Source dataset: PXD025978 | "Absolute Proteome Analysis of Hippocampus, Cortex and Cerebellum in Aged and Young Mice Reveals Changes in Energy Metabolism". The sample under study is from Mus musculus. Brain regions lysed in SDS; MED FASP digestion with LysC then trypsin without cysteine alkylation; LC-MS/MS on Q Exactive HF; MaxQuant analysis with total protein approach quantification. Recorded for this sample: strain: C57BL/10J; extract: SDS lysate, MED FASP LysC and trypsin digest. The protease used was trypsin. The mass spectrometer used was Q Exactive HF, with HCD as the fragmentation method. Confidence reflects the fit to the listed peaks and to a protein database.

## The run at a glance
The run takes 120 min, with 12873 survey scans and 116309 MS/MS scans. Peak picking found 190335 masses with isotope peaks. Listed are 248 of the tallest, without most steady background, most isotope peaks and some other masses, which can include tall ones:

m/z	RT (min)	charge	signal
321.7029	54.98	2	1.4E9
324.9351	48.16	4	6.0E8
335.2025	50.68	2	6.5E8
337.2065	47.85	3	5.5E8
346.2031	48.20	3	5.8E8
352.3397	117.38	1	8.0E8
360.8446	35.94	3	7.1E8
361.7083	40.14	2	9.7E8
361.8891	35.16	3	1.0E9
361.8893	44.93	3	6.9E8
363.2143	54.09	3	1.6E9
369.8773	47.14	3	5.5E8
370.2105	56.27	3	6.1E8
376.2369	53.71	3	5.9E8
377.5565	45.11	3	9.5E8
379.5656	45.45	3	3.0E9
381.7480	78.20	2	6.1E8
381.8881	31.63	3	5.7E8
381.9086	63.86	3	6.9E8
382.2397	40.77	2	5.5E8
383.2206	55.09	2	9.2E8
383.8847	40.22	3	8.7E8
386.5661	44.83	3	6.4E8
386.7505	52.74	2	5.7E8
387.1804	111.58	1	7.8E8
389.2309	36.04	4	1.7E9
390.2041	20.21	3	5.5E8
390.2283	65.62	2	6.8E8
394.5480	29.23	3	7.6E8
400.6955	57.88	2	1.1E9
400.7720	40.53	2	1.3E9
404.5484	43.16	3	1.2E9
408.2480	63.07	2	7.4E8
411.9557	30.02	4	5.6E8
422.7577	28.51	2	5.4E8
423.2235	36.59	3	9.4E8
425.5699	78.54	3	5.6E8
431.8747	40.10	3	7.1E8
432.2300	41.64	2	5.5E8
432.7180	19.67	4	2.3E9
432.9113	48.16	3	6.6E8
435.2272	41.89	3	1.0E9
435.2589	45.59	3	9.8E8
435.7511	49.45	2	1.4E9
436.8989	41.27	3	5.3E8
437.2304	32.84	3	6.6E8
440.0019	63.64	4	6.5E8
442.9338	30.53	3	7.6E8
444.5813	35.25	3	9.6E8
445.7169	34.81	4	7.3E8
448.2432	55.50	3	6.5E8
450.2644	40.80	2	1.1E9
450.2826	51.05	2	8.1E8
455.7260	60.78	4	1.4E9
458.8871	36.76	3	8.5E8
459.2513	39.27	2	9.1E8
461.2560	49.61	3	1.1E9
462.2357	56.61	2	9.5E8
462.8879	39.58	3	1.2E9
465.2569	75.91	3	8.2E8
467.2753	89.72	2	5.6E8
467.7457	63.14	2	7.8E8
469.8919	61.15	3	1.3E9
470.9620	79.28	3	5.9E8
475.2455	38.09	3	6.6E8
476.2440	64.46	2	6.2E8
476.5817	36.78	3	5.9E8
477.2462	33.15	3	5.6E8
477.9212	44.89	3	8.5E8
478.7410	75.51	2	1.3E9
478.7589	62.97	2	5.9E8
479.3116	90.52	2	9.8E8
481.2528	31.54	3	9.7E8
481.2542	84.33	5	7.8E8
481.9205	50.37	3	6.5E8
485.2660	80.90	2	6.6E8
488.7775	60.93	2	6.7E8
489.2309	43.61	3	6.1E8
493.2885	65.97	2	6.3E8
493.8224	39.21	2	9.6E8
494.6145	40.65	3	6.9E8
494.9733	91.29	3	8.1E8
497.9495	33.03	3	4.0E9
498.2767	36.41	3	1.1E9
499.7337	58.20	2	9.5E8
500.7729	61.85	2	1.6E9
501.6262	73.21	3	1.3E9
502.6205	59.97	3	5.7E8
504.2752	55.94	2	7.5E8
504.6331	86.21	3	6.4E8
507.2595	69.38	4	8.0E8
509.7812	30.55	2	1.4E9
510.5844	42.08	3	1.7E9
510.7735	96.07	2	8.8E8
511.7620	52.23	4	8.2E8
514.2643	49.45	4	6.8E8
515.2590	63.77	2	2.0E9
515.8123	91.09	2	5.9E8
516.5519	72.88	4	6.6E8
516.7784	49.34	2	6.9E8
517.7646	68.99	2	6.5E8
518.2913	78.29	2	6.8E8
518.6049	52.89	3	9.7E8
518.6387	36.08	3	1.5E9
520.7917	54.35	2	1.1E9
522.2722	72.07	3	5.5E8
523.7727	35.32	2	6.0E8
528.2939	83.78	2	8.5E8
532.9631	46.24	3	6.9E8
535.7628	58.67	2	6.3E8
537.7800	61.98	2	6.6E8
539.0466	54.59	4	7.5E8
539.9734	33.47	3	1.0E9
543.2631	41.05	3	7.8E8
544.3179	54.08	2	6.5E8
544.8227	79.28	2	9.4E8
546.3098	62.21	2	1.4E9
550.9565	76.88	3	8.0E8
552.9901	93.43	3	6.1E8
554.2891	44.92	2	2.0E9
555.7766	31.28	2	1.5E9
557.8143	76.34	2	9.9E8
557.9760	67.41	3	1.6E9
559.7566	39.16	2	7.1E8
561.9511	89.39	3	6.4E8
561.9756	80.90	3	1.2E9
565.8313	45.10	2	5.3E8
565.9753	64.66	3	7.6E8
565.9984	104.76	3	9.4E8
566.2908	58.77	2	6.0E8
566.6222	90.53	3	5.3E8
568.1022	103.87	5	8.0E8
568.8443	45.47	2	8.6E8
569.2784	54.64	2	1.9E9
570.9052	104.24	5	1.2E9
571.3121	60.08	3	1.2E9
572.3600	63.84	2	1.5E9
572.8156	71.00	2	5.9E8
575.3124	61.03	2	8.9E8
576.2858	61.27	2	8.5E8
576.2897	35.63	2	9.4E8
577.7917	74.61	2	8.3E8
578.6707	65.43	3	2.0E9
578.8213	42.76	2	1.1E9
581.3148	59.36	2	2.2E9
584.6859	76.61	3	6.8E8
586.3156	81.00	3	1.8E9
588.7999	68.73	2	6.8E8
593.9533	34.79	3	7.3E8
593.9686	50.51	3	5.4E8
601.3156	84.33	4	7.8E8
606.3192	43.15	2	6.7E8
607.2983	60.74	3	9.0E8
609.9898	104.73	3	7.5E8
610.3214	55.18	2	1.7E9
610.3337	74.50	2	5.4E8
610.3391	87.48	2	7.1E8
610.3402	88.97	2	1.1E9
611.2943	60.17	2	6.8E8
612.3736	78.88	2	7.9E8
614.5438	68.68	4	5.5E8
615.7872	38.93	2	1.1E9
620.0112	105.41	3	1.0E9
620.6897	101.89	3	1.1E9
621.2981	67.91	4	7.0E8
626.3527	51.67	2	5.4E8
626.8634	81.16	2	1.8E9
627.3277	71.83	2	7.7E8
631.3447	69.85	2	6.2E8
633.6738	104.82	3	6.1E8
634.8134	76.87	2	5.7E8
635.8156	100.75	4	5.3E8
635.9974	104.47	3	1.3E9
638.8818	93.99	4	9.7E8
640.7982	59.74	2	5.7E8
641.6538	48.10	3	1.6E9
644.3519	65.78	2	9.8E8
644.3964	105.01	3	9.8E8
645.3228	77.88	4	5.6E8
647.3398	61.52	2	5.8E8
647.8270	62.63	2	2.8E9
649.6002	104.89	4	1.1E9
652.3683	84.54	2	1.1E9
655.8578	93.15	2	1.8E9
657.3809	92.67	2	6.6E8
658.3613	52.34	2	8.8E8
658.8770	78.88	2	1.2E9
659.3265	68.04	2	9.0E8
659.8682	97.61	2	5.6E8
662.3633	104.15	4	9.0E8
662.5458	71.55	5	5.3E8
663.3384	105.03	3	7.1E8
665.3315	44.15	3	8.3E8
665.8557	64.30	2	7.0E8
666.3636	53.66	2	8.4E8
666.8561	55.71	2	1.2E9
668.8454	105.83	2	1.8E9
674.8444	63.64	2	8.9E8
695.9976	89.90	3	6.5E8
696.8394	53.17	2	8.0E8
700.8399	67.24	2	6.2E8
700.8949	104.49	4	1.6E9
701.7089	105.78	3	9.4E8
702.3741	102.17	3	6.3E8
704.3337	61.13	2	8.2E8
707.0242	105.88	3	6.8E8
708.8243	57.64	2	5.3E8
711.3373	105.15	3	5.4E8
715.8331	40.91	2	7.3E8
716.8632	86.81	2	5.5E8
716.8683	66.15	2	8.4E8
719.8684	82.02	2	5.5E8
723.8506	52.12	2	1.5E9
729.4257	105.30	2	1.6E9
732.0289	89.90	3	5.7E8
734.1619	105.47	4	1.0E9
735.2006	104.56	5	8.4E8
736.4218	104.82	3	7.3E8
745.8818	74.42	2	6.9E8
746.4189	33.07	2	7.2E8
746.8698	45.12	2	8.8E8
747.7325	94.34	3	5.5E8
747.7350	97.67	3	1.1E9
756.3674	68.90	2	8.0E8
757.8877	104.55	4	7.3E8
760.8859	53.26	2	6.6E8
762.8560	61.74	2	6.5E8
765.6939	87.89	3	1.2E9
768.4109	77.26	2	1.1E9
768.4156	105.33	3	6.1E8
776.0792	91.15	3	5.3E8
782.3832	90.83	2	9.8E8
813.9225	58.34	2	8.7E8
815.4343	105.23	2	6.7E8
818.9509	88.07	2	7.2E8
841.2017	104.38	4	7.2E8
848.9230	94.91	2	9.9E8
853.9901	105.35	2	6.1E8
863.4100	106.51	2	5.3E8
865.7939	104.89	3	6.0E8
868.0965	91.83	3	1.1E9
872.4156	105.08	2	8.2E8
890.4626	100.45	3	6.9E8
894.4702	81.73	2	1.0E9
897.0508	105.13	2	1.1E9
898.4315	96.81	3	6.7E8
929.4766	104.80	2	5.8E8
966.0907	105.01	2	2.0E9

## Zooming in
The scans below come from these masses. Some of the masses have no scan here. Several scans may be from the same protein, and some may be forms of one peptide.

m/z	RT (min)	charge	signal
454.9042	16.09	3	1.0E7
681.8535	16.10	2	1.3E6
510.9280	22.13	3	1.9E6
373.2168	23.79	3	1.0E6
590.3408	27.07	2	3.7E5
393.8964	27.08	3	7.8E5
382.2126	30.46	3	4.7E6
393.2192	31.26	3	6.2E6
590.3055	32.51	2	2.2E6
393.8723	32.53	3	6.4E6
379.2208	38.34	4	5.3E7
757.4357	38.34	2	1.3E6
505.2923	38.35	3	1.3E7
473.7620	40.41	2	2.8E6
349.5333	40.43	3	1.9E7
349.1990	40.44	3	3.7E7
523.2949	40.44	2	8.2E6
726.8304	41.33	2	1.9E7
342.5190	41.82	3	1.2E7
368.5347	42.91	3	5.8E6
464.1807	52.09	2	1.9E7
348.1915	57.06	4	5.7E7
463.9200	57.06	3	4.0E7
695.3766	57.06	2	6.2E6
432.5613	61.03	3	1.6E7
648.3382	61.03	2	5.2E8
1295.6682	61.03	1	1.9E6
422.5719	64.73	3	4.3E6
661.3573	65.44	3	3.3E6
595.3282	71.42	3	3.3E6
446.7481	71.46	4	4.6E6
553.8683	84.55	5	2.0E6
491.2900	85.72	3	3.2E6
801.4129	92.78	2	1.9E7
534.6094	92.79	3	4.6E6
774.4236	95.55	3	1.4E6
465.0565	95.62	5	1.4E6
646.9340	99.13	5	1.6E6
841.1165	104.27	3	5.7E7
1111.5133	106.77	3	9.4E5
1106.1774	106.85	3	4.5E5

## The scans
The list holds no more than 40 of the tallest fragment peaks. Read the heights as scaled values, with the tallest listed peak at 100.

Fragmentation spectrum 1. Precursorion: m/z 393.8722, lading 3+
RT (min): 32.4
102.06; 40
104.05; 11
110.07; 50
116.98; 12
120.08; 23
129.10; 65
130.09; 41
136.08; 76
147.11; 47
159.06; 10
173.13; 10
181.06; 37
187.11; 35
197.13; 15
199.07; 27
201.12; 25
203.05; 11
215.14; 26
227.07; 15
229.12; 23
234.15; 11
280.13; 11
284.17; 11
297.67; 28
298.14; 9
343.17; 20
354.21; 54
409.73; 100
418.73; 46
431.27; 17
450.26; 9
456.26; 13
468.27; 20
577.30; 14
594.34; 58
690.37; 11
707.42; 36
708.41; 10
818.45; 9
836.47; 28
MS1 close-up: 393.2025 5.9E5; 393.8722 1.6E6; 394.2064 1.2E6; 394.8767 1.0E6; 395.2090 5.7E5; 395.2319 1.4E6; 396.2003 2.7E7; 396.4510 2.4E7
First choice: EDVELYRQK [firm]
Protein: Apolipoprotein A-I (Apoa1, Q00623)
Annotation:
mz,ion
102.06,a1
129.10,y1-H2O
130.09,y1-NH3
136.08,imm Y
147.11,y1
201.12,int. VE-CO
227.07,b2-H2O
229.12,int. VE
297.67,y4^2
354.21,y5^2
409.73,y6-H2O^2
418.73,y6^2
431.27,y3
468.27,y7^2
594.34,y4
707.42,y5
818.45,y6-H2O
836.47,y6

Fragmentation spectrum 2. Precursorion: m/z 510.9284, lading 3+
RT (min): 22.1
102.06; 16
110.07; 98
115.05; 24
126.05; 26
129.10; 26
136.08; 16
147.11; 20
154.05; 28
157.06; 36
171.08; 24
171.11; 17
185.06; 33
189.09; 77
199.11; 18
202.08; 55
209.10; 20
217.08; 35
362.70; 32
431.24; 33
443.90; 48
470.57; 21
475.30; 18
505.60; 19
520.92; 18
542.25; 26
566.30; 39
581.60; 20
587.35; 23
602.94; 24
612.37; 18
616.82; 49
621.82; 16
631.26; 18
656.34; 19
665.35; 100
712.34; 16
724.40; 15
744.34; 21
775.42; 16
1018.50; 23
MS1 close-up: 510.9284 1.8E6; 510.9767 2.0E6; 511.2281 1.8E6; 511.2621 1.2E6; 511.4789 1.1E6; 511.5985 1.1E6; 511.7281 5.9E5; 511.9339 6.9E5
First choice: SNPTLNEYHTRAK [firm]
Protein: Apolipoprotein A-I (Apoa1, Q00623)
Annotation:
mz,ion
102.06,imm E
110.07,imm H
129.10,y1-H2O
136.08,imm Y
147.11,y1
171.11,int. PT-CO
185.06,b2-NH3
199.11,int. PT
202.08,b2
443.90,y11^3
475.30,y4
566.30,y9^2
616.82,y10^2
656.34,y11-H2O^2
665.35,y11^2
775.42,y6
1018.50,y8

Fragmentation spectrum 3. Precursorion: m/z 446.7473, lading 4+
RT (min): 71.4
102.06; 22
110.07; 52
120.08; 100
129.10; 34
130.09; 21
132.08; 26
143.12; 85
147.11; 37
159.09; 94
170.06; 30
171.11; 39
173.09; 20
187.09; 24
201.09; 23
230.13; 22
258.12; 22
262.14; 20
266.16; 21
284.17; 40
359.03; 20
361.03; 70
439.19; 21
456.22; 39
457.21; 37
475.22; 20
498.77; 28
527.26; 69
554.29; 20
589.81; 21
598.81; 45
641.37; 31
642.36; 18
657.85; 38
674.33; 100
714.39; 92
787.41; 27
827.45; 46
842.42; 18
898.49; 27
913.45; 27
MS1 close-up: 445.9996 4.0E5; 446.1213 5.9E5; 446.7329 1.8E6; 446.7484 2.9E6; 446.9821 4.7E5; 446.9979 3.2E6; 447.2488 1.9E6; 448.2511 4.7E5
First choice: VAWLNRSGIIFAGHDK [firm]
Protein: Limbic system-associated membrane protein (Lsamp, Q8BLK3)
Annotation:
mz,ion
110.07,imm H
120.08,imm F
129.10,y1-H2O
130.09,y1-NH3
143.12,a2
147.11,y1
159.09,imm W
171.11,b2
230.13,int. AW-CO
258.12,int. AW
262.14,y2
439.19,y4-NH3
456.22,y4
527.26,y5
657.85,y12^2
674.33,y6
714.39,y13^2
787.41,y7
827.45,b7

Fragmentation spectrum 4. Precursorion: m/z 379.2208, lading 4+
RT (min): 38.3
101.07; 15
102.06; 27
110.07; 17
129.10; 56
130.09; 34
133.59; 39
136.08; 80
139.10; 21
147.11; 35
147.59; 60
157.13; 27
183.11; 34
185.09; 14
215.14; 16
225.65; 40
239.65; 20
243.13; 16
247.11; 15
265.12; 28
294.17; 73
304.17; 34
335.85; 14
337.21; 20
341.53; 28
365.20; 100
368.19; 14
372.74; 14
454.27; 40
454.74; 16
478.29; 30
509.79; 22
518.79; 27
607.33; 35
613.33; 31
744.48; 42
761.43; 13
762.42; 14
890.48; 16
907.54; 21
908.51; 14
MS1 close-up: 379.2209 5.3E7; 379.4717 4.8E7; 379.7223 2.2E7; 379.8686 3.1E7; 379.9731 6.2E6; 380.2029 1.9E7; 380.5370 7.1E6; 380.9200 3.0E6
First choice: RHALEYSLRIQK [firm]
Protein: Limbic system-associated membrane protein (Lsamp, Q8BLK3)
Annotation:
mz,ion
101.07,imm Q
102.06,imm E
110.07,imm H
129.10,y1-H2O
130.09,y1-NH3
136.08,imm Y
147.11,y1
147.59,b2^2
183.11,b3^2
215.14,int. LE-CO
239.65,b4^2
243.13,int. LE
294.17,b2
304.17,b5^2
337.21,a3
365.20,b3
372.74,y6^2
454.27,y7^2
478.29,b4
509.79,y8-H2O^2
518.79,y8^2
607.33,b5
907.54,y7

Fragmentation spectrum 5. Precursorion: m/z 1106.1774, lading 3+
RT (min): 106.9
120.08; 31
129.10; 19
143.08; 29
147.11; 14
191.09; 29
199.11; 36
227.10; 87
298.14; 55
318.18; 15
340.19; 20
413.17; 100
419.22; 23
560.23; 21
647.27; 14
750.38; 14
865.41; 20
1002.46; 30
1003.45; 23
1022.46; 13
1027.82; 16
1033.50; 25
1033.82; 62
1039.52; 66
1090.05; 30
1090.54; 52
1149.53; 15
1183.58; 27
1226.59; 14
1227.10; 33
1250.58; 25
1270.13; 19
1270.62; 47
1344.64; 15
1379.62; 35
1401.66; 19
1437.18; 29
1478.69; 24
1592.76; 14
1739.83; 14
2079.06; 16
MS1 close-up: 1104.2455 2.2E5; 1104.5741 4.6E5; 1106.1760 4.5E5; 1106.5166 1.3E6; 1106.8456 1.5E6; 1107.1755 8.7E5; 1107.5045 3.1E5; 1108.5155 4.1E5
First choice: SMPEADFSSWTPLEFLVETFHDW[Dioxidation]ITGNK [good]
Protein: Dihydropteridine reductase (Qdpr, Q8BVI4)
Annotation:
mz,ion
120.08,imm F
129.10,y1-H2O
147.11,y1
191.09,a2
298.14,int. PEA
318.18,y3
340.19,int. PLE
413.17,int. PEAD
419.22,y4
560.23,int. PEADF
647.27,int. PEADFS
750.38,y6
865.41,y7
1002.46,y8
1039.52,y17^2
1090.05,y18^2
1090.54,y18^2+i
1149.53,y9
1226.59,y20^2
1227.10,y20^2+i
1250.58,y10
1270.13,y21^2
1379.62,y11
1478.69,y12

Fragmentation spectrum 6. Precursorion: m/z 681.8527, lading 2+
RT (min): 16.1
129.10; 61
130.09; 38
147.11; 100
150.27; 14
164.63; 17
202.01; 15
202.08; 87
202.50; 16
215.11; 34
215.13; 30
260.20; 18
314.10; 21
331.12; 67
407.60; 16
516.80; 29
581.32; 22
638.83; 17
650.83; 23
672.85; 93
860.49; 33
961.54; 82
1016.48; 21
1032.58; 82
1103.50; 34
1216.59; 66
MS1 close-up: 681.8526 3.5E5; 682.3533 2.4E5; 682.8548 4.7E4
First choice: SNEATTGRQASLK [firm]
Protein: Limbic system-associated membrane protein (Lsamp, Q8BLK3)
Annotation:
mz,ion
129.10,y1-H2O
130.09,y1-NH3
147.11,y1
202.08,b2
260.20,y2
314.10,b3-NH3
331.12,b3
516.80,y10^2
581.32,y11^2
672.85,prec-H2O^2
860.49,y8
961.54,y9
1016.48,b10
1032.58,y10
1103.50,b11
1216.59,b12

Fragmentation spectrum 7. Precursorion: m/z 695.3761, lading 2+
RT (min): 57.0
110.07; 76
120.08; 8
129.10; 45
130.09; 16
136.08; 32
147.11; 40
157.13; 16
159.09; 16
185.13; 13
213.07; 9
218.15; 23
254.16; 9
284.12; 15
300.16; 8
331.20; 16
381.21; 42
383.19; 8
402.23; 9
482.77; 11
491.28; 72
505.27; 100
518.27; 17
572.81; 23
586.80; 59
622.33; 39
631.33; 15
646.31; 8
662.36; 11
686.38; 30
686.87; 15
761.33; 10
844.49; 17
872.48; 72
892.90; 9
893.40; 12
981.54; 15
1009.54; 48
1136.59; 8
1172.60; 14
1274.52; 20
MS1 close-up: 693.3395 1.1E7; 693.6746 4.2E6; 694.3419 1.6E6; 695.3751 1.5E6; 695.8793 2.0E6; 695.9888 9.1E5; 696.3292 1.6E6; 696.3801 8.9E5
First choice: PRLATFWHYAK [firm]
Protein: ATP synthase F(0) complex subunit g, mitochondrial (Atp5mg, Q9CPQ8)
Annotation:
mz,ion
110.07,imm H
120.08,imm F
129.10,y1-H2O
130.09,y1-NH3
136.08,imm Y
147.11,y1
157.13,int. LA-CO
159.09,imm W
185.13,int. LA
218.15,y2
254.16,b2
381.21,y3
505.27,b8^2
518.27,y4
586.80,b9^2
622.33,b10^2
686.87,prec-NH3^2
872.48,b7
981.54,a8
1009.54,b8
1136.59,y9
1172.60,b9

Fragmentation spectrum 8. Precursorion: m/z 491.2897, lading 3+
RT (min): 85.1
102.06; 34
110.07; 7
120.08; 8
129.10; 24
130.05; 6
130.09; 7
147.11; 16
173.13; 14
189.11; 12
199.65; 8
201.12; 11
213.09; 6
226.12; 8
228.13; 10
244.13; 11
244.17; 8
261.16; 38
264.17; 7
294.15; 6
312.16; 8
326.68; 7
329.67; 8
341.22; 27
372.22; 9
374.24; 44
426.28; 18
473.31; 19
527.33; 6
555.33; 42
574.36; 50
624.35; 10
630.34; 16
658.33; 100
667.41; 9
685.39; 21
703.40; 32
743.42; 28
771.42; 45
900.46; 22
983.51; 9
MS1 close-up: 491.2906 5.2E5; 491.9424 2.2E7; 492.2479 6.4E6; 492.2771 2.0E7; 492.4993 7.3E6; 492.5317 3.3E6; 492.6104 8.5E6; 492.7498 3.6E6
First choice: TSQVYLIVQVPPK [good]
Protein: Limbic system-associated membrane protein (Lsamp, Q8BLK3)
Annotation:
mz,ion
129.10,y1-H2O
130.09,y1-NH3
147.11,y1
244.17,y2
341.22,y3
667.41,y6
Likely also present: GRLVECLETVLNK (3+), giving y2 261.16, y3 374.24, b4 426.28, y4 473.31, b5 555.33, y5 574.36, b6 658.33, y6 703.40, b7 771.42, b8 900.46

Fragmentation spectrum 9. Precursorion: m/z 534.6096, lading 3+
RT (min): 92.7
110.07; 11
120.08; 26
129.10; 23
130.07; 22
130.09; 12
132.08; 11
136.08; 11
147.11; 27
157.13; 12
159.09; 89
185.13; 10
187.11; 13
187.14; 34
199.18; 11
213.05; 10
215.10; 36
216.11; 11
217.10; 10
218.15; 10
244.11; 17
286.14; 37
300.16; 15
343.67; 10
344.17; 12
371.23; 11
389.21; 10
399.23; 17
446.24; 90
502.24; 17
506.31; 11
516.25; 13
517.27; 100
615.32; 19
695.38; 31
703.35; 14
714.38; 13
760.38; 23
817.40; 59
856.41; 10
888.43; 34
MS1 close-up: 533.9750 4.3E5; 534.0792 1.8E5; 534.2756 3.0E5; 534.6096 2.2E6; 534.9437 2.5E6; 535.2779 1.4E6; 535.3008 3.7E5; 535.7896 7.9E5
First choice: VDAILCVAGGWAGGNAK [firm]
Protein: Dihydropteridine reductase (Qdpr, Q8BVI4)
Annotation:
mz,ion
129.10,y1-H2O
130.09,y1-NH3
147.11,y1
157.13,int. AI-CO
159.09,imm W
185.13,int. AI
187.11,a2
215.10,b2
216.11,int. GW-CO
217.10,int. LC
218.15,y2
244.11,int. GW
286.14,b3
343.67,y7-NH3^2
371.23,a4
389.21,y4
399.23,b4
446.24,y5
517.27,y6
615.32,b6
703.35,y7
714.38,b7
760.38,y8
817.40,y9
888.43,y10

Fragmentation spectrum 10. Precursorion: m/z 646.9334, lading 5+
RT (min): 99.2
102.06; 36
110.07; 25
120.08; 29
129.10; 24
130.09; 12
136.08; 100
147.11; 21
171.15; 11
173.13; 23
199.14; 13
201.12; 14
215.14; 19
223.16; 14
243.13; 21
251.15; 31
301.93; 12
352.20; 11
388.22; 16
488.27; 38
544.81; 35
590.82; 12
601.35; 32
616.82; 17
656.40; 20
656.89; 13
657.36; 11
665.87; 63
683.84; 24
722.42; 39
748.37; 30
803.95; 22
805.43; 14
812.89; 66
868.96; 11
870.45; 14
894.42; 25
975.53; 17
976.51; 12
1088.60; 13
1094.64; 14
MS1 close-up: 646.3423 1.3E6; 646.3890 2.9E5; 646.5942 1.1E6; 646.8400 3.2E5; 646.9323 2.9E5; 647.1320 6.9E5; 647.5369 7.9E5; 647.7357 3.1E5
First choice: HLTPLGREFEGEEEYLEILGITREQSGK [good]
Protein: Limbic system-associated membrane protein (Lsamp, Q8BLK3)
Annotation:
mz,ion
102.06,imm E
110.07,imm H
120.08,imm F
129.10,y1-H2O
130.09,y1-NH3
136.08,imm Y
147.11,y1
215.14,int. LT
223.16,a2
243.13,int. LE
251.15,b2
352.20,b3
488.27,y9^2
544.81,y10^2
590.82,b10^2
601.35,y11^2
657.36,y12-NH3^2
665.87,y12^2
683.84,b12^2
722.42,y13^2
748.37,b13^2
803.95,y14^2
805.43,y7
812.89,b14^2
894.42,b15^2
975.53,y9
1088.60,y10

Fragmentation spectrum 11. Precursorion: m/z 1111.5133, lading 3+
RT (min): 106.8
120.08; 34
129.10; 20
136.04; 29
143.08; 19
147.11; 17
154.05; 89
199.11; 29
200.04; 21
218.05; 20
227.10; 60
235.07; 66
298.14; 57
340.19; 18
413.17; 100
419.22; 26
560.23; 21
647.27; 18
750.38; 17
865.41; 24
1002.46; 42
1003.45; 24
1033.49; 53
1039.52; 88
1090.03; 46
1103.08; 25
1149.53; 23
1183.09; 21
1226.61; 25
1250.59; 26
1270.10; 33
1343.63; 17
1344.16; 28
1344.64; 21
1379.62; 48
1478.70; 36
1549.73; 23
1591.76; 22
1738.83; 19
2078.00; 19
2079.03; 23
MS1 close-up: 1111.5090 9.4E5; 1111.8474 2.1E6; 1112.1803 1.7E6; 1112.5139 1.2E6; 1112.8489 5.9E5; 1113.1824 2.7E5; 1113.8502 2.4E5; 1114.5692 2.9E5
Against scan 5, this peptide measures about 16.01 Da heavier. Recurring here: scan 5's y9, y10, y11, y12, y17^2, y18^2, y20^2 and y21^2.
First choice: SM[Oxidation]PEADFSSWTPLEFLVETFHDW[Dioxidation]ITGNK [good]
Protein: Dihydropteridine reductase (Qdpr, Q8BVI4)
Annotation:
mz,ion
120.08,imm F
129.10,y1-H2O
147.11,y1
199.11,int. TP
227.10,int. PE
235.07,b2
298.14,int. PEA
340.19,int. PLE
413.17,int. PEAD
419.22,y4
560.23,int. PEADF
647.27,int. PEADFS
750.38,y6
865.41,y7
1002.46,y8
1033.49,y26^3
1039.52,y17^2
1090.03,y18^2
1149.53,y9
1183.09,y19^2
1226.61,y20^2
1250.59,y10
1270.10,y21^2
1343.63,y22^2
1379.62,y11
1478.70,y12
1549.73,y26^2
1591.76,y13
1738.83,y14
2078.00,y17

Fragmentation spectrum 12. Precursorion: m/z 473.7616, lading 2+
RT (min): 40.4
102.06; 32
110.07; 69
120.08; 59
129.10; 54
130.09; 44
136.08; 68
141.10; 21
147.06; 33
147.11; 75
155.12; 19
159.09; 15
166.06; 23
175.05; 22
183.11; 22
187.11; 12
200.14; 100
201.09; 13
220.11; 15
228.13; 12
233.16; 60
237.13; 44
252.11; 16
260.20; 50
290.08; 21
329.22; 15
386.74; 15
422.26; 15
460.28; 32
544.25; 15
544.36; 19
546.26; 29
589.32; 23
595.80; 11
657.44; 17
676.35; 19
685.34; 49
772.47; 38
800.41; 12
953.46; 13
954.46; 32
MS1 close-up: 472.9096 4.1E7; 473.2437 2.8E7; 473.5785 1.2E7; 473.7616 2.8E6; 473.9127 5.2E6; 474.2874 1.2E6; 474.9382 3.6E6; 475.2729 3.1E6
First choice: CADLIRGAK [firm]
Protein: Small ribosomal subunit protein uS10 (Rps20, P60867)
Annotation:
mz,ion
129.10,y1-H2O
130.09,y1-NH3
147.06,a2
147.11,y1
175.05,b2
200.14,y2-H2O
290.08,b3
329.22,y6^2
386.74,y7^2
422.26,y8^2
544.36,y5
657.44,y6
772.47,y7
800.41,b8

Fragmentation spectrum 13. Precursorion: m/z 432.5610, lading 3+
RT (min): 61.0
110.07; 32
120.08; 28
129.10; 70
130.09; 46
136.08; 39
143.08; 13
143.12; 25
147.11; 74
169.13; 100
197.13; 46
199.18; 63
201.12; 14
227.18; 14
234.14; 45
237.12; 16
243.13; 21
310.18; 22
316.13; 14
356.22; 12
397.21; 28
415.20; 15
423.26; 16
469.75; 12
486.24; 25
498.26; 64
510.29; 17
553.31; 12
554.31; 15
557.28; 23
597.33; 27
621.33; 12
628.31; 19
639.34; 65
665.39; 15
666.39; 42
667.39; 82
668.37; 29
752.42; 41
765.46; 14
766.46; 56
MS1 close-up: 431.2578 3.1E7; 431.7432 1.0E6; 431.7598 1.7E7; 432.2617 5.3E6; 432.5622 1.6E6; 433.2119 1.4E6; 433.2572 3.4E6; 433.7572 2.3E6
First choice: APSMVAAAVTYSK [firm]
Protein: ATP synthase F(0) complex subunit g, mitochondrial (Atp5mg, Q9CPQ8)
Annotation:
mz,ion
129.10,y1-H2O
130.09,y1-NH3
136.08,imm Y
147.11,y1
234.14,y2
316.13,int. PSM
397.21,y3
415.20,int. PSMV
486.24,b5
498.26,y4
557.28,b6
597.33,y5
628.31,b7

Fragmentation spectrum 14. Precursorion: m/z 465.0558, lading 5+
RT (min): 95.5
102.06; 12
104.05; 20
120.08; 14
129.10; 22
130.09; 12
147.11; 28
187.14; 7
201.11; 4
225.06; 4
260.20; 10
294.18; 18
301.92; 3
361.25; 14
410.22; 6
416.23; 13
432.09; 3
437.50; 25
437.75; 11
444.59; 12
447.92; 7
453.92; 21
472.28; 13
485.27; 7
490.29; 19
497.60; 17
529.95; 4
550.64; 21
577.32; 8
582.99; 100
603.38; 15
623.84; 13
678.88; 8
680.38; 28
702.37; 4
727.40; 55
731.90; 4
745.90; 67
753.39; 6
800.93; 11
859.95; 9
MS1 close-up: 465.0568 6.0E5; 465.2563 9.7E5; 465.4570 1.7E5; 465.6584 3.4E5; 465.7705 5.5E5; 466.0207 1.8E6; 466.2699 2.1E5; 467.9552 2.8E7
First choice: ARPALEDLRHSLMPMLETLK [firm]
Protein: Apolipoprotein A-I (Apoa1, Q00623)
Annotation:
mz,ion
102.06,imm E
104.05,imm M
129.10,y1-H2O
130.09,y1-NH3
147.11,y1
260.20,y2
361.25,y3
453.92,b12^3
472.28,y4-H2O
490.29,y4
497.60,b13^3
529.95,b14^3
603.38,y5
623.84,b11^2
680.38,b12^2
745.90,b13^2
753.39,b7
859.95,b15^2

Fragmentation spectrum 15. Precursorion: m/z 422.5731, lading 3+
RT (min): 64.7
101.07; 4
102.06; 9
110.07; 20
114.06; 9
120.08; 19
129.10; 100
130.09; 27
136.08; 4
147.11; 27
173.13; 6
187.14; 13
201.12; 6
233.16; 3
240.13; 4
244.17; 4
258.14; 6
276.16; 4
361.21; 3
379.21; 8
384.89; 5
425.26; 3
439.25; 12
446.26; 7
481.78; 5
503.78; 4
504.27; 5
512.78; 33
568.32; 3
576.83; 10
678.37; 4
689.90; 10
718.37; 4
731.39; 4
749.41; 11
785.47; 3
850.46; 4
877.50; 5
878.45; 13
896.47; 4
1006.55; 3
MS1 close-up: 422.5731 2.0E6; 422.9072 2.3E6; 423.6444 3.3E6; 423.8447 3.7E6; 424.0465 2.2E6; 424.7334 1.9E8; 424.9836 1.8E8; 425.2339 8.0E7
First choice: [Acetyl]-AKFIRNFAEK [firm]
Protein: ATP synthase F(0) complex subunit g, mitochondrial (Atp5mg, Q9CPQ8)
Annotation:
mz,ion
102.06,imm E
114.06,b1
120.08,imm F
129.10,y1-H2O
130.09,y1-NH3
147.11,y1
258.14,y2-H2O
276.16,y2
384.89,y9^3
439.25,y7^2
503.78,y8-H2O^2
504.27,y8-NH3^2
512.78,y8^2
568.32,y9-NH3^2
576.83,y9^2
877.50,y7
1006.55,y8-H2O

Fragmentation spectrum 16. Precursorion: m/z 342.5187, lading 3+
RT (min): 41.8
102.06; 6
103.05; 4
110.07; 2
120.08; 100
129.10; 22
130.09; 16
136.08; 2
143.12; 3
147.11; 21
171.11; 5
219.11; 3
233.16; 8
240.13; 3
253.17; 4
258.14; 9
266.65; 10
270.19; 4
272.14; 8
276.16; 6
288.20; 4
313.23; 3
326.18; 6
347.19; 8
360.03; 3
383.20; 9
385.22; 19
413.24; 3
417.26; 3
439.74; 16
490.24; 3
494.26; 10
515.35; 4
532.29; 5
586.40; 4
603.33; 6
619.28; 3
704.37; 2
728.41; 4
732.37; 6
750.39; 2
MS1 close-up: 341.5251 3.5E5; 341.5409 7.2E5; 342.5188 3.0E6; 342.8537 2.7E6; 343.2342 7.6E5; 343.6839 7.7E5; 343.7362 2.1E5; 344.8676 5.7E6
First choice: FIRN[Deamidated]FAEK [firm]
Protein: ATP synthase F(0) complex subunit g, mitochondrial (Atp5mg, Q9CPQ8)
Annotation:
mz,ion
102.06,imm E
120.08,imm F
129.10,y1-H2O
130.09,y1-NH3
147.11,y1
219.11,int. FA
233.16,a2
258.14,y2-H2O
266.65,b4^2
270.19,int. IR
272.14,int. RN[Deamidated]
276.16,y2
347.19,y3
383.20,y6^2
385.22,int. IRN[Deamidated]
417.26,b3
439.74,y7^2
490.24,int. RN[Deamidated]FA
494.26,y4
532.29,b4
750.39,b6

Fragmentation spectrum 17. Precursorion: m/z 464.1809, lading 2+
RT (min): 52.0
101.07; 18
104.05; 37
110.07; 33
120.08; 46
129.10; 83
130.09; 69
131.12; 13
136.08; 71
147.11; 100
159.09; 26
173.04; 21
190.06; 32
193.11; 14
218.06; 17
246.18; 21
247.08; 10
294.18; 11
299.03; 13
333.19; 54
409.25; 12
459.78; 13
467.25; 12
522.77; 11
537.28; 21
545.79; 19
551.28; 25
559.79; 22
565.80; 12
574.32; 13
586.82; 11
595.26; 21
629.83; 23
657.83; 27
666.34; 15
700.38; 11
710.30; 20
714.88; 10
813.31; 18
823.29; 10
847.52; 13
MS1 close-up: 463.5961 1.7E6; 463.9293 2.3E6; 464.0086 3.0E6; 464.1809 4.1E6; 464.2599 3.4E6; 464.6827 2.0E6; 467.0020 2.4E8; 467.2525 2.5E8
First choice: NCDMMWK [firm]
Protein: Dihydropteridine reductase (Qdpr, Q8BVI4)
Annotation:
mz,ion
104.05,imm M
129.10,y1-H2O
130.09,y1-NH3
147.11,y1
159.09,imm W
190.06,a2
218.06,b2
333.19,y2
710.30,y5
813.31,y6

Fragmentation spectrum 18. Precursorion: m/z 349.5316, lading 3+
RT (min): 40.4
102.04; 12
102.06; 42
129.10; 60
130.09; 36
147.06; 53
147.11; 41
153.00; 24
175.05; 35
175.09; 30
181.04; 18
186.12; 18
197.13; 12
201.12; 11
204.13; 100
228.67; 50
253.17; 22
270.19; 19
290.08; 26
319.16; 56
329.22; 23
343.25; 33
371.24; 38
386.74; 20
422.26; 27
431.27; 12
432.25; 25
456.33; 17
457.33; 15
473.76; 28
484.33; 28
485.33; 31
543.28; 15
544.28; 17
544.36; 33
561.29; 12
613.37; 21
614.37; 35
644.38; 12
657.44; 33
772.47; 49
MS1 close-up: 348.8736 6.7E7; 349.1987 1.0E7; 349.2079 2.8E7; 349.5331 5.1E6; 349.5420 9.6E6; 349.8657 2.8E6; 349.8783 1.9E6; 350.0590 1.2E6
First choice: VCADLIRGAK selected as M+1 [good]
Protein: Small ribosomal subunit protein uS10 (Rps20, P60867)
Annotation:
mz,ion
129.10,y1-H2O
130.09,y1-NH3
147.11,y1
175.09,a2
201.12,y2-NH3
290.08,int. CAD
329.22,y6^2
386.74,y7^2
422.26,y8^2
431.27,y4
473.76,y9^2
544.36,y5
657.44,y6
772.47,y7

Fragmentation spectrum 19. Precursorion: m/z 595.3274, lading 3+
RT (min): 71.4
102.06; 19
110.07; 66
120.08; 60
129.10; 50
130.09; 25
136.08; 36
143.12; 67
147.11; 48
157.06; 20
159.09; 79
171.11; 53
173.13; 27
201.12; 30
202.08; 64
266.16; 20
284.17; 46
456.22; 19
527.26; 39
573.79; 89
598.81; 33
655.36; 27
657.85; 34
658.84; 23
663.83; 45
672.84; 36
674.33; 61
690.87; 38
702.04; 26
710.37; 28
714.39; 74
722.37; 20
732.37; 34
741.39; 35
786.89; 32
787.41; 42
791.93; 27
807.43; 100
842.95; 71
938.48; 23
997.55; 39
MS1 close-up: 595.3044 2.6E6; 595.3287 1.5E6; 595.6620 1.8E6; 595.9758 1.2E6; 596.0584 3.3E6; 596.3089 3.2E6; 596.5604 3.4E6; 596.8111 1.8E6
Same neutral mass as scan 3, at another charge and at about the same time. Recurring here: that scan's b2, y1, y4, y5, y6, y7, y12^2 and y13^2.
First choice: VAWLNRSGIIFAGHDK [firm]
Protein: Limbic system-associated membrane protein (Lsamp, Q8BLK3)
Annotation:
mz,ion
110.07,imm H
120.08,imm F
129.10,y1-H2O
130.09,y1-NH3
143.12,a2
147.11,y1
159.09,imm W
171.11,b2
456.22,y4
527.26,y5
657.85,y12^2
674.33,y6
714.39,y13^2
787.41,y7
807.43,y14^2
842.95,y15^2
997.55,b9

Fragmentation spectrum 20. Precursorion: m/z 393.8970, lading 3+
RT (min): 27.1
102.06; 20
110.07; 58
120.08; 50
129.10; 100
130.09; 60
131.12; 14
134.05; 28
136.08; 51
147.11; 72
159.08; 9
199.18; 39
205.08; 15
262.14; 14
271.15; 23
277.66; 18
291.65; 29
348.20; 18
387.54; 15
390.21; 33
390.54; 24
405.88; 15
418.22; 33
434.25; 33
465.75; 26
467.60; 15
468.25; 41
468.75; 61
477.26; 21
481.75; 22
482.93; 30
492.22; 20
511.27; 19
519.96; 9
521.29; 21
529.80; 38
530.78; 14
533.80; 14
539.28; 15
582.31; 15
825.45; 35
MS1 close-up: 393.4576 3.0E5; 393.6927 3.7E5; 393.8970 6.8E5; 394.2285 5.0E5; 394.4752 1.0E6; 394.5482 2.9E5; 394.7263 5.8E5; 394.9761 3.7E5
First choice: IIQSAKTGSFK [firm]
Protein: ATP synthase F(0) complex subunit g, mitochondrial (Atp5mg, Q9CPQ8)
Annotation:
mz,ion
120.08,imm F
129.10,y1-H2O
130.09,y1-NH3
147.11,y1
199.18,a2
468.25,y9-H2O^2
468.75,y9-NH3^2
477.26,y9^2
533.80,y10^2
539.28,y5
825.45,y8

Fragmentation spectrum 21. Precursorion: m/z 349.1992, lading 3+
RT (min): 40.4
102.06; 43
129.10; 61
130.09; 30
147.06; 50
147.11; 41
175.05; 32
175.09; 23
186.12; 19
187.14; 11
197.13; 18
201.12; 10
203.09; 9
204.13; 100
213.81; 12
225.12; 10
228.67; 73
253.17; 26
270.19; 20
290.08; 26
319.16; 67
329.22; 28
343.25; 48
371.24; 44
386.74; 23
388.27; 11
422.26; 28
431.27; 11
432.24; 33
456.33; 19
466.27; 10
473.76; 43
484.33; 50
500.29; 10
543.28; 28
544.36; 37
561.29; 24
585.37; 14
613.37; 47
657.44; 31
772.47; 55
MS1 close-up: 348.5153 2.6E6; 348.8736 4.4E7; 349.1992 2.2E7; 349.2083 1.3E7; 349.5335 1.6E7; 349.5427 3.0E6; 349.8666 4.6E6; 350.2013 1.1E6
Compared with scan 12, this peptide measures about 99.07 Da heavier. Shared peaks include scan 12's y1, y5, y6, y6^2, y7, y7^2 and y8^2.
First choice: VCADLIRGAK [firm]
Protein: Small ribosomal subunit protein uS10 (Rps20, P60867)
Annotation:
mz,ion
129.10,y1-H2O
130.09,y1-NH3
147.11,y1
175.09,a2
201.12,y2-NH3
203.09,b2
290.08,int. CAD
329.22,y6^2
386.74,y7^2
422.26,y8^2
431.27,y4
473.76,y9^2
544.36,y5
657.44,y6
772.47,y7
Likely also present: IRTIELDGK (3+), giving y2 204.13, b2 270.19, y3 319.16, b3 371.24, y4 432.24, b4 484.33, y5 561.29, b5 613.37

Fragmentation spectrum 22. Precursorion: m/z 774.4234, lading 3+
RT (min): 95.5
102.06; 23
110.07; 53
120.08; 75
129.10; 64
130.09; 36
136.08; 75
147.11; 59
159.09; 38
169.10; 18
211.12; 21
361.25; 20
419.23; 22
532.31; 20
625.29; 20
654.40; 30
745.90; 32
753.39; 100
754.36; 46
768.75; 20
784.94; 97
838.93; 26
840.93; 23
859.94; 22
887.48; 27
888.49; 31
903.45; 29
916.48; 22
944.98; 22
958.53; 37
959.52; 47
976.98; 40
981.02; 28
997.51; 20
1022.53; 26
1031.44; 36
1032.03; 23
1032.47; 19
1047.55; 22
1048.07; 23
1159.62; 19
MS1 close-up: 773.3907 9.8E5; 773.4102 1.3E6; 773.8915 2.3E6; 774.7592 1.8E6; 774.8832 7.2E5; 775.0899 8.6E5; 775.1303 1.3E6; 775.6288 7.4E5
Same neutral mass as scan 14, at another charge and at about the same time. The peaks in common include that scan's b7, b13^2, b15^2, y1 and y3.
First choice: ARPALEDLRHSLMPMLETLK [good]
Protein: Apolipoprotein A-I (Apoa1, Q00623)
Annotation:
mz,ion
102.06,imm E
110.07,imm H
129.10,y1-H2O
130.09,y1-NH3
147.11,y1
169.10,int. PA
211.12,b2-NH3
361.25,y3
745.90,b13^2
753.39,b7
768.75,prec-NH3^3
784.94,y13^2
859.94,b15^2
916.48,b16^2
981.02,b17^2
1022.53,b18-H2O^2
1047.55,y18^2
1159.62,b10

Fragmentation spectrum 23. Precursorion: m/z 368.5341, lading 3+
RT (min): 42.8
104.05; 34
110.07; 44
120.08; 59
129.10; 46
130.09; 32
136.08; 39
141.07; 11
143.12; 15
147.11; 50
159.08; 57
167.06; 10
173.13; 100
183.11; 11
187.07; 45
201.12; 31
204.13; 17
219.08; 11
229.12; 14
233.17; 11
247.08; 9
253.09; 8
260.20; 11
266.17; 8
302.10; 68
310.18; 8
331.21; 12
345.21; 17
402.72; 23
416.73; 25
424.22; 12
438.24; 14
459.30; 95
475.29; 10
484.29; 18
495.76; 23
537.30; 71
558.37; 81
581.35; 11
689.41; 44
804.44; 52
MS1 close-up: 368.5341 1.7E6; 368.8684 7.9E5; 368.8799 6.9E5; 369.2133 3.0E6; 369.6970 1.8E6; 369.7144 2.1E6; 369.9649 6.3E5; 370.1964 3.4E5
First choice: IDADMVGRVK [firm]
Protein: Uridine 5'-monophosphate synthase (Umps, P13439)
Annotation:
mz,ion
104.05,imm M
129.10,y1-H2O
130.09,y1-NH3
147.11,y1
159.08,int. DA-CO
187.07,int. DA
201.12,a2
219.08,int. DM-CO
229.12,b2
247.08,int. DM
302.10,int. DAD
345.21,y6^2
402.72,y7^2
438.24,y8^2
459.30,y4
495.76,y9^2
558.37,y5
689.41,y6
804.44,y7

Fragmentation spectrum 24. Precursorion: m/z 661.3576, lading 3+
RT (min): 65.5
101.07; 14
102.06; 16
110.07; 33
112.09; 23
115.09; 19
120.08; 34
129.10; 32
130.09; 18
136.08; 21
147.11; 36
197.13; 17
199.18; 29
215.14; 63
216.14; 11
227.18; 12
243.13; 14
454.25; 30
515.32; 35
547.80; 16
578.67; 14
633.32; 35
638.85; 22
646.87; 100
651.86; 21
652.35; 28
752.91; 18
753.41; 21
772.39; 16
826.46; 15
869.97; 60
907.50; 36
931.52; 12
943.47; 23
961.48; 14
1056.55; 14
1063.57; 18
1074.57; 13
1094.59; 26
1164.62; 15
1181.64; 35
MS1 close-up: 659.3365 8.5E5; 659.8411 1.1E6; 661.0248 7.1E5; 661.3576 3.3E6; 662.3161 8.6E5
First choice: ELSFGARAELPGTHPLASK selected as M+1 [good]
Protein: Uridine 5'-monophosphate synthase (Umps, P13439)
Annotation:
mz,ion
102.06,a1
110.07,imm H
112.09,imm R-NH3
120.08,imm F
129.10,y1-H2O
130.09,y1-NH3
147.11,y1
215.14,a2
243.13,b2
454.25,y9^2
515.32,y5
752.91,y15^2
753.41,y15^2+i
826.46,y16^2
869.97,y17^2
907.50,y9
943.47,b9-H2O
961.48,b9
1056.55,b10-H2O
1074.57,b10

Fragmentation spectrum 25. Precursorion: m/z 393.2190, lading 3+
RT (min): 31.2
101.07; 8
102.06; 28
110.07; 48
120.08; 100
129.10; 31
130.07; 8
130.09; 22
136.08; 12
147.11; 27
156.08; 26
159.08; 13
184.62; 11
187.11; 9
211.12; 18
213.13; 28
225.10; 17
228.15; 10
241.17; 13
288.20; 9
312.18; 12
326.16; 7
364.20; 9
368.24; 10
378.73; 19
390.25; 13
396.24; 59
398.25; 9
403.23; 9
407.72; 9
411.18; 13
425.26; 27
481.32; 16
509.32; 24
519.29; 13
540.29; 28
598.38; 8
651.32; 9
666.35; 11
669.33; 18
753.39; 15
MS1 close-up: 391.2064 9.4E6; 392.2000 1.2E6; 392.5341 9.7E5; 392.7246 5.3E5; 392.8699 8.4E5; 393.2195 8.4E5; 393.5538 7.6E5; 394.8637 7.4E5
First choice: ARPALEDLRH [firm]
Protein: Apolipoprotein A-I (Apoa1, Q00623)
Annotation:
mz,ion
102.06,imm E
110.07,imm H
156.08,y1
211.12,b2-NH3
213.13,y3^2
228.15,b2
312.18,y2
326.16,y5-H2O^2
368.24,a4
396.24,b4
425.26,y3
481.32,a5
509.32,b5
540.29,y4
651.32,y5-H2O
669.33,y5
753.39,b7

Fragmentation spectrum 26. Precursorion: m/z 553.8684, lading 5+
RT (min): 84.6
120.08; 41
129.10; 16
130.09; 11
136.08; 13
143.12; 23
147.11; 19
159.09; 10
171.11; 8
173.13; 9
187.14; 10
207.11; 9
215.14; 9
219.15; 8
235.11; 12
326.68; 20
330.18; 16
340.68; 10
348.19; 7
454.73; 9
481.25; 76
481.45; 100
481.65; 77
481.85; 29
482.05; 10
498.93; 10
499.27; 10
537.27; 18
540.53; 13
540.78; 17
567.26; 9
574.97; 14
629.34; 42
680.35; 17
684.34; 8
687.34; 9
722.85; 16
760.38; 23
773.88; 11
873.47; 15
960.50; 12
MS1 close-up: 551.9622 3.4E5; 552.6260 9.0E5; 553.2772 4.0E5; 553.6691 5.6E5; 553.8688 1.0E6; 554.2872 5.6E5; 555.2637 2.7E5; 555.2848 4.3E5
First choice: unassigned

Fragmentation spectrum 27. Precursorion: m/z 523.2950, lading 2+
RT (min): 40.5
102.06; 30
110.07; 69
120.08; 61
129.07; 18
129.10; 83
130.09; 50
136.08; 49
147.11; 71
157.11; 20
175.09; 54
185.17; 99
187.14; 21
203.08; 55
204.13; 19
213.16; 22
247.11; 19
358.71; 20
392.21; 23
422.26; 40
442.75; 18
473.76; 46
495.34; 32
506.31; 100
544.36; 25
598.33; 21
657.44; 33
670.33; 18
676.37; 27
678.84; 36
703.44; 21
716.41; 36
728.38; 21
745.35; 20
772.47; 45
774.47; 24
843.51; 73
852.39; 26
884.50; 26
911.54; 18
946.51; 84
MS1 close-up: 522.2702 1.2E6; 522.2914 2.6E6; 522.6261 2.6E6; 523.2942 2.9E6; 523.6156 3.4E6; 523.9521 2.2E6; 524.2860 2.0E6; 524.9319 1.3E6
The same neutral mass as scan 21, in a different charge state and at about the same time. Shared peaks include that scan's b2, y1, y5, y6, y7, y8^2 and y9^2.
First choice: VCADLIRGAK [firm]
Protein: Small ribosomal subunit protein uS10 (Rps20, P60867)
Annotation:
mz,ion
129.10,y1-H2O
130.09,y1-NH3
147.11,y1
175.09,a2
203.08,b2
422.26,y8^2
473.76,y9^2
544.36,y5
657.44,y6
772.47,y7
843.51,y8
946.51,y9

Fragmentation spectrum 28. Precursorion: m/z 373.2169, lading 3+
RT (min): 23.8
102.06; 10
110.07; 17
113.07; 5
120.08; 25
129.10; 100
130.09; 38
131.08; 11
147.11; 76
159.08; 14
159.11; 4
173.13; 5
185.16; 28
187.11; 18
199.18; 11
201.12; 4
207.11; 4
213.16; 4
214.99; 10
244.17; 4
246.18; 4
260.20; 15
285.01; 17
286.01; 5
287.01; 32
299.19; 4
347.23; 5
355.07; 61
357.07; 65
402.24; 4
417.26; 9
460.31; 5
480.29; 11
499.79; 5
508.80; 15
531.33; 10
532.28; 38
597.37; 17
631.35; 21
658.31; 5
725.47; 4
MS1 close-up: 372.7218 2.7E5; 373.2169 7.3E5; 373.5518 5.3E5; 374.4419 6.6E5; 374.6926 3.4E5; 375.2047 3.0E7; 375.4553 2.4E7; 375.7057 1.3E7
First choice: TGSFKHLTVK [firm]
Protein: ATP synthase F(0) complex subunit g, mitochondrial (Atp5mg, Q9CPQ8)
Annotation:
mz,ion
110.07,imm H
120.08,imm F
129.10,y1-H2O
130.09,y1-NH3
131.08,a2
147.11,y1
159.08,b2
246.18,y2
299.19,y5^2
347.23,y3
460.31,y4
480.29,y8^2
499.79,y9-H2O^2
508.80,y9^2
597.37,y5
725.47,y6

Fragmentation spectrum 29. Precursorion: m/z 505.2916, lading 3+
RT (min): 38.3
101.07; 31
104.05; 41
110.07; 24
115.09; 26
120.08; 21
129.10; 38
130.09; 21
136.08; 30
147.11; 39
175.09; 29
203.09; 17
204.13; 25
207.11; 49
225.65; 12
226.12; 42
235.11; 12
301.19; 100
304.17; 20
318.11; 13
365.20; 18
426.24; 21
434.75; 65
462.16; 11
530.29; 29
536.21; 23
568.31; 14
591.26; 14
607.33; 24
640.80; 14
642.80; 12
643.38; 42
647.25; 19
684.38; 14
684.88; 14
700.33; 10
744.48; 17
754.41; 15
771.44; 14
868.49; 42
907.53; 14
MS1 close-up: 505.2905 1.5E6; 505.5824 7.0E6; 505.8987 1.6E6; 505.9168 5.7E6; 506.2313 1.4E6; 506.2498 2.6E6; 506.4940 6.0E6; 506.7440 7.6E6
Same neutral mass as scan 4, at another charge and at about the same time. Recurring here: scan 4's b3, b5, b5^2, y1 and y7.
First choice: RHALEYSLRIQK [good]
Protein: Limbic system-associated membrane protein (Lsamp, Q8BLK3)
Annotation:
mz,ion
101.07,imm Q
110.07,imm H
129.10,y1-H2O
130.09,y1-NH3
136.08,imm Y
147.11,y1
304.17,b5^2
365.20,b3
607.33,b5
684.38,b11^2
684.88,b11^2+i
744.48,y6
907.53,y7
Likely also present: MADSGGQPQLTQPGK (3+), giving b2 203.09, y2 204.13, y3 301.19, b3 318.11, b5 462.16, y5 530.29, y6 643.38, b7 647.25, y8 868.49

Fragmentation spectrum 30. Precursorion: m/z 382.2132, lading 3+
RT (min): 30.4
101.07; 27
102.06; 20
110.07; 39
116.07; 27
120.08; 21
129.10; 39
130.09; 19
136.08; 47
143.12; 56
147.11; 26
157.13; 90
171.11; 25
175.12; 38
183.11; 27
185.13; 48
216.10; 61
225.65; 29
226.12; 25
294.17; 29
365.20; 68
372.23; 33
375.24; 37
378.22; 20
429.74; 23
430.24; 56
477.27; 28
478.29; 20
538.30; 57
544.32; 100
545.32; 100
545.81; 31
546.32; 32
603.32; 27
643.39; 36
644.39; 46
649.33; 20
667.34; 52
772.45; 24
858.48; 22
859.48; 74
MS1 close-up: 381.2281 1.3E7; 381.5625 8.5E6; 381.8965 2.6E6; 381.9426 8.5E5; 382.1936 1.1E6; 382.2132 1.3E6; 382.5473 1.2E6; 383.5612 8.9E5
Relative to scan 29, the neutral mass is about 369.24 Da lighter. Recurring here: that scan's b3. Shifted by that mass: scan 29's y6 to 375.24 (y3 here), y7 to 538.30 (y4 here).
First choice: RHALEYSLR [firm]
Protein: Limbic system-associated membrane protein (Lsamp, Q8BLK3)
Annotation:
mz,ion
102.06,imm E
110.07,imm H
136.08,imm Y
175.12,y1
183.11,b3^2
294.17,b2
365.20,b3
375.24,y3
478.29,b4
538.30,y4
649.33,y5-H2O
667.34,y5

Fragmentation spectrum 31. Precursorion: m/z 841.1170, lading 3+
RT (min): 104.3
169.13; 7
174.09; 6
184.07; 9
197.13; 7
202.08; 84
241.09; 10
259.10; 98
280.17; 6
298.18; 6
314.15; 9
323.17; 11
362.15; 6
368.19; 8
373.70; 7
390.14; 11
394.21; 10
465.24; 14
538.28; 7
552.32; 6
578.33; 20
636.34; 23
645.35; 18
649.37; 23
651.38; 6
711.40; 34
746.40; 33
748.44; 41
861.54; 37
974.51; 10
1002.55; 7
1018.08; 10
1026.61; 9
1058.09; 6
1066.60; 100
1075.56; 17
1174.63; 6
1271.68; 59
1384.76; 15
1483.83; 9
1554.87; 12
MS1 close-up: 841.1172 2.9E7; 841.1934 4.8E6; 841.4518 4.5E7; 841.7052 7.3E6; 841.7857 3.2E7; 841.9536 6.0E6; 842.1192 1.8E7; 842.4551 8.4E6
First choice: NSGMPPGAAAIAVLPVTLDTPMNRK [firm]
Protein: Dihydropteridine reductase (Qdpr, Q8BVI4)
Annotation:
mz,ion
169.13,int. PV-CO
174.09,a2
184.07,b2-H2O
197.13,int. PV
202.08,b2
241.09,b3-H2O
259.10,b3
280.17,int. PVT-H2O
298.18,int. PVT
323.17,int. PPGA
362.15,a4
368.19,int. PGAAA
373.70,y6^2
390.14,b4
394.21,int. PPGAA
465.24,int. PPGAAA
538.28,y9^2
636.34,y11^2
645.35,y5
746.40,y6
974.51,y8
1018.08,y20^2
1058.09,y21-NH3^2
1066.60,y21^2
1075.56,y9
1174.63,y10
1271.68,y11
1384.76,y12
1483.83,y13
1554.87,y14

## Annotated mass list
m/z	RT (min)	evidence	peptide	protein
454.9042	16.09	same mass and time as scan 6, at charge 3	SNEATTGRQASLK	Lsamp
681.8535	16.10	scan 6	SNEATTGRQASLK	Lsamp
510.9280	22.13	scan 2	SNPTLNEYHTRAK	Apoa1
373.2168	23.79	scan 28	TGSFKHLTVK	Atp5mg
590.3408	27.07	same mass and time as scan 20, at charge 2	IIQSAKTGSFK	Atp5mg
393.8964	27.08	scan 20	IIQSAKTGSFK	Atp5mg
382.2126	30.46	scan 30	RHALEYSLR	Lsamp
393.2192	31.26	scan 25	ARPALEDLRH	Apoa1
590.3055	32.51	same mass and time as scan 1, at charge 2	EDVELYRQK	Apoa1
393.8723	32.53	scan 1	EDVELYRQK	Apoa1
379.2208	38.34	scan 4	RHALEYSLRIQK	Lsamp
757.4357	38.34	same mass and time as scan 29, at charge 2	RHALEYSLRIQK	Lsamp
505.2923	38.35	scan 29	RHALEYSLRIQK	Lsamp
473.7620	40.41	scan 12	CADLIRGAK	Rps20
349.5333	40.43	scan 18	VCADLIRGAK selected as M+1	Rps20
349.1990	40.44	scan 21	VCADLIRGAK	Rps20
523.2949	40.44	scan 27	VCADLIRGAK	Rps20
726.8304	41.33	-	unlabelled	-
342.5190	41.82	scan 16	FIRN[Deamidated]FAEK	Atp5mg
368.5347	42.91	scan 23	IDADMVGRVK	Umps
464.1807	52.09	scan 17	NCDMMWK	Qdpr
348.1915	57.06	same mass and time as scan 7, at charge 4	PRLATFWHYAK	Atp5mg
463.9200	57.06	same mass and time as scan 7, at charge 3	PRLATFWHYAK	Atp5mg
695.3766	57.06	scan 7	PRLATFWHYAK	Atp5mg
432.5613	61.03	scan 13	APSMVAAAVTYSK	Atp5mg
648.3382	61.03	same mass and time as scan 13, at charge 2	APSMVAAAVTYSK	Atp5mg
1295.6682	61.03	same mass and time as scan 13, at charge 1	APSMVAAAVTYSK	Atp5mg
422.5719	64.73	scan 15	[Acetyl]-AKFIRNFAEK	Atp5mg
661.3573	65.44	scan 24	ELSFGARAELPGTHPLASK selected as M+1	Umps
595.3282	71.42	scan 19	VAWLNRSGIIFAGHDK	Lsamp
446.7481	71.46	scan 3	VAWLNRSGIIFAGHDK	Lsamp
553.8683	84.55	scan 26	unlabelled	-
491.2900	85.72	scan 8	TSQVYLIVQVPPK	Lsamp
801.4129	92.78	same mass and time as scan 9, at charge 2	VDAILCVAGGWAGGNAK	Qdpr
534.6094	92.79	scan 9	VDAILCVAGGWAGGNAK	Qdpr
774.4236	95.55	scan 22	ARPALEDLRHSLMPMLETLK	Apoa1
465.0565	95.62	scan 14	ARPALEDLRHSLMPMLETLK	Apoa1
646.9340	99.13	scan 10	HLTPLGREFEGEEEYLEILGITREQSGK	Lsamp
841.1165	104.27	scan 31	NSGMPPGAAAIAVLPVTLDTPMNRK	Qdpr
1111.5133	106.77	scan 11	SM[Oxidation]PEADFSSWTPLEFLVETFHDW[Dioxidation]ITGNK	Qdpr
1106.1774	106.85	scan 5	SMPEADFSSWTPLEFLVETFHDW[Dioxidation]ITGNK	Qdpr

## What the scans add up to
- Scans 1, 2, 14, 22 and 25: 4 peptides of Apolipoprotein A-I (Apoa1, Q00623). These scans cover residues 133-141, 206-218 and 228-247 of its 264 residues.
- Scans 3, 4, 6, 8, 10, 19, 29 and 30: 6 peptides of Limbic system-associated membrane protein (Lsamp, Q8BLK3). These scans cover residues 62-77, 89-100, 121-133, 167-194 and 226-238 of its 341 residues.
- Scans 5, 9, 11, 17 and 31: 4 peptides of Dihydropteridine reductase (Qdpr, Q8BVI4). These scans cover residues 77-93, 100-106 and 165-217 of its 241 residues.
- Scans 7, 13, 15, 16, 20 and 28: 6 peptides of ATP synthase F(0) complex subunit g, mitochondrial (Atp5mg, Q9CPQ8). These scans cover residues 2-35 and 56-71 of its 103 residues.
- Scans 12, 18, 21 and 27: 2 peptides of Small ribosomal subunit protein uS10 (Rps20, P60867). These scans cover residues 35-44 of its 119 residues.
- Scans 23 and 24: 2 peptides of Uridine 5'-monophosphate synthase (Umps, P13439). These scans cover residues 189-198 and 224-242 of its 481 residues.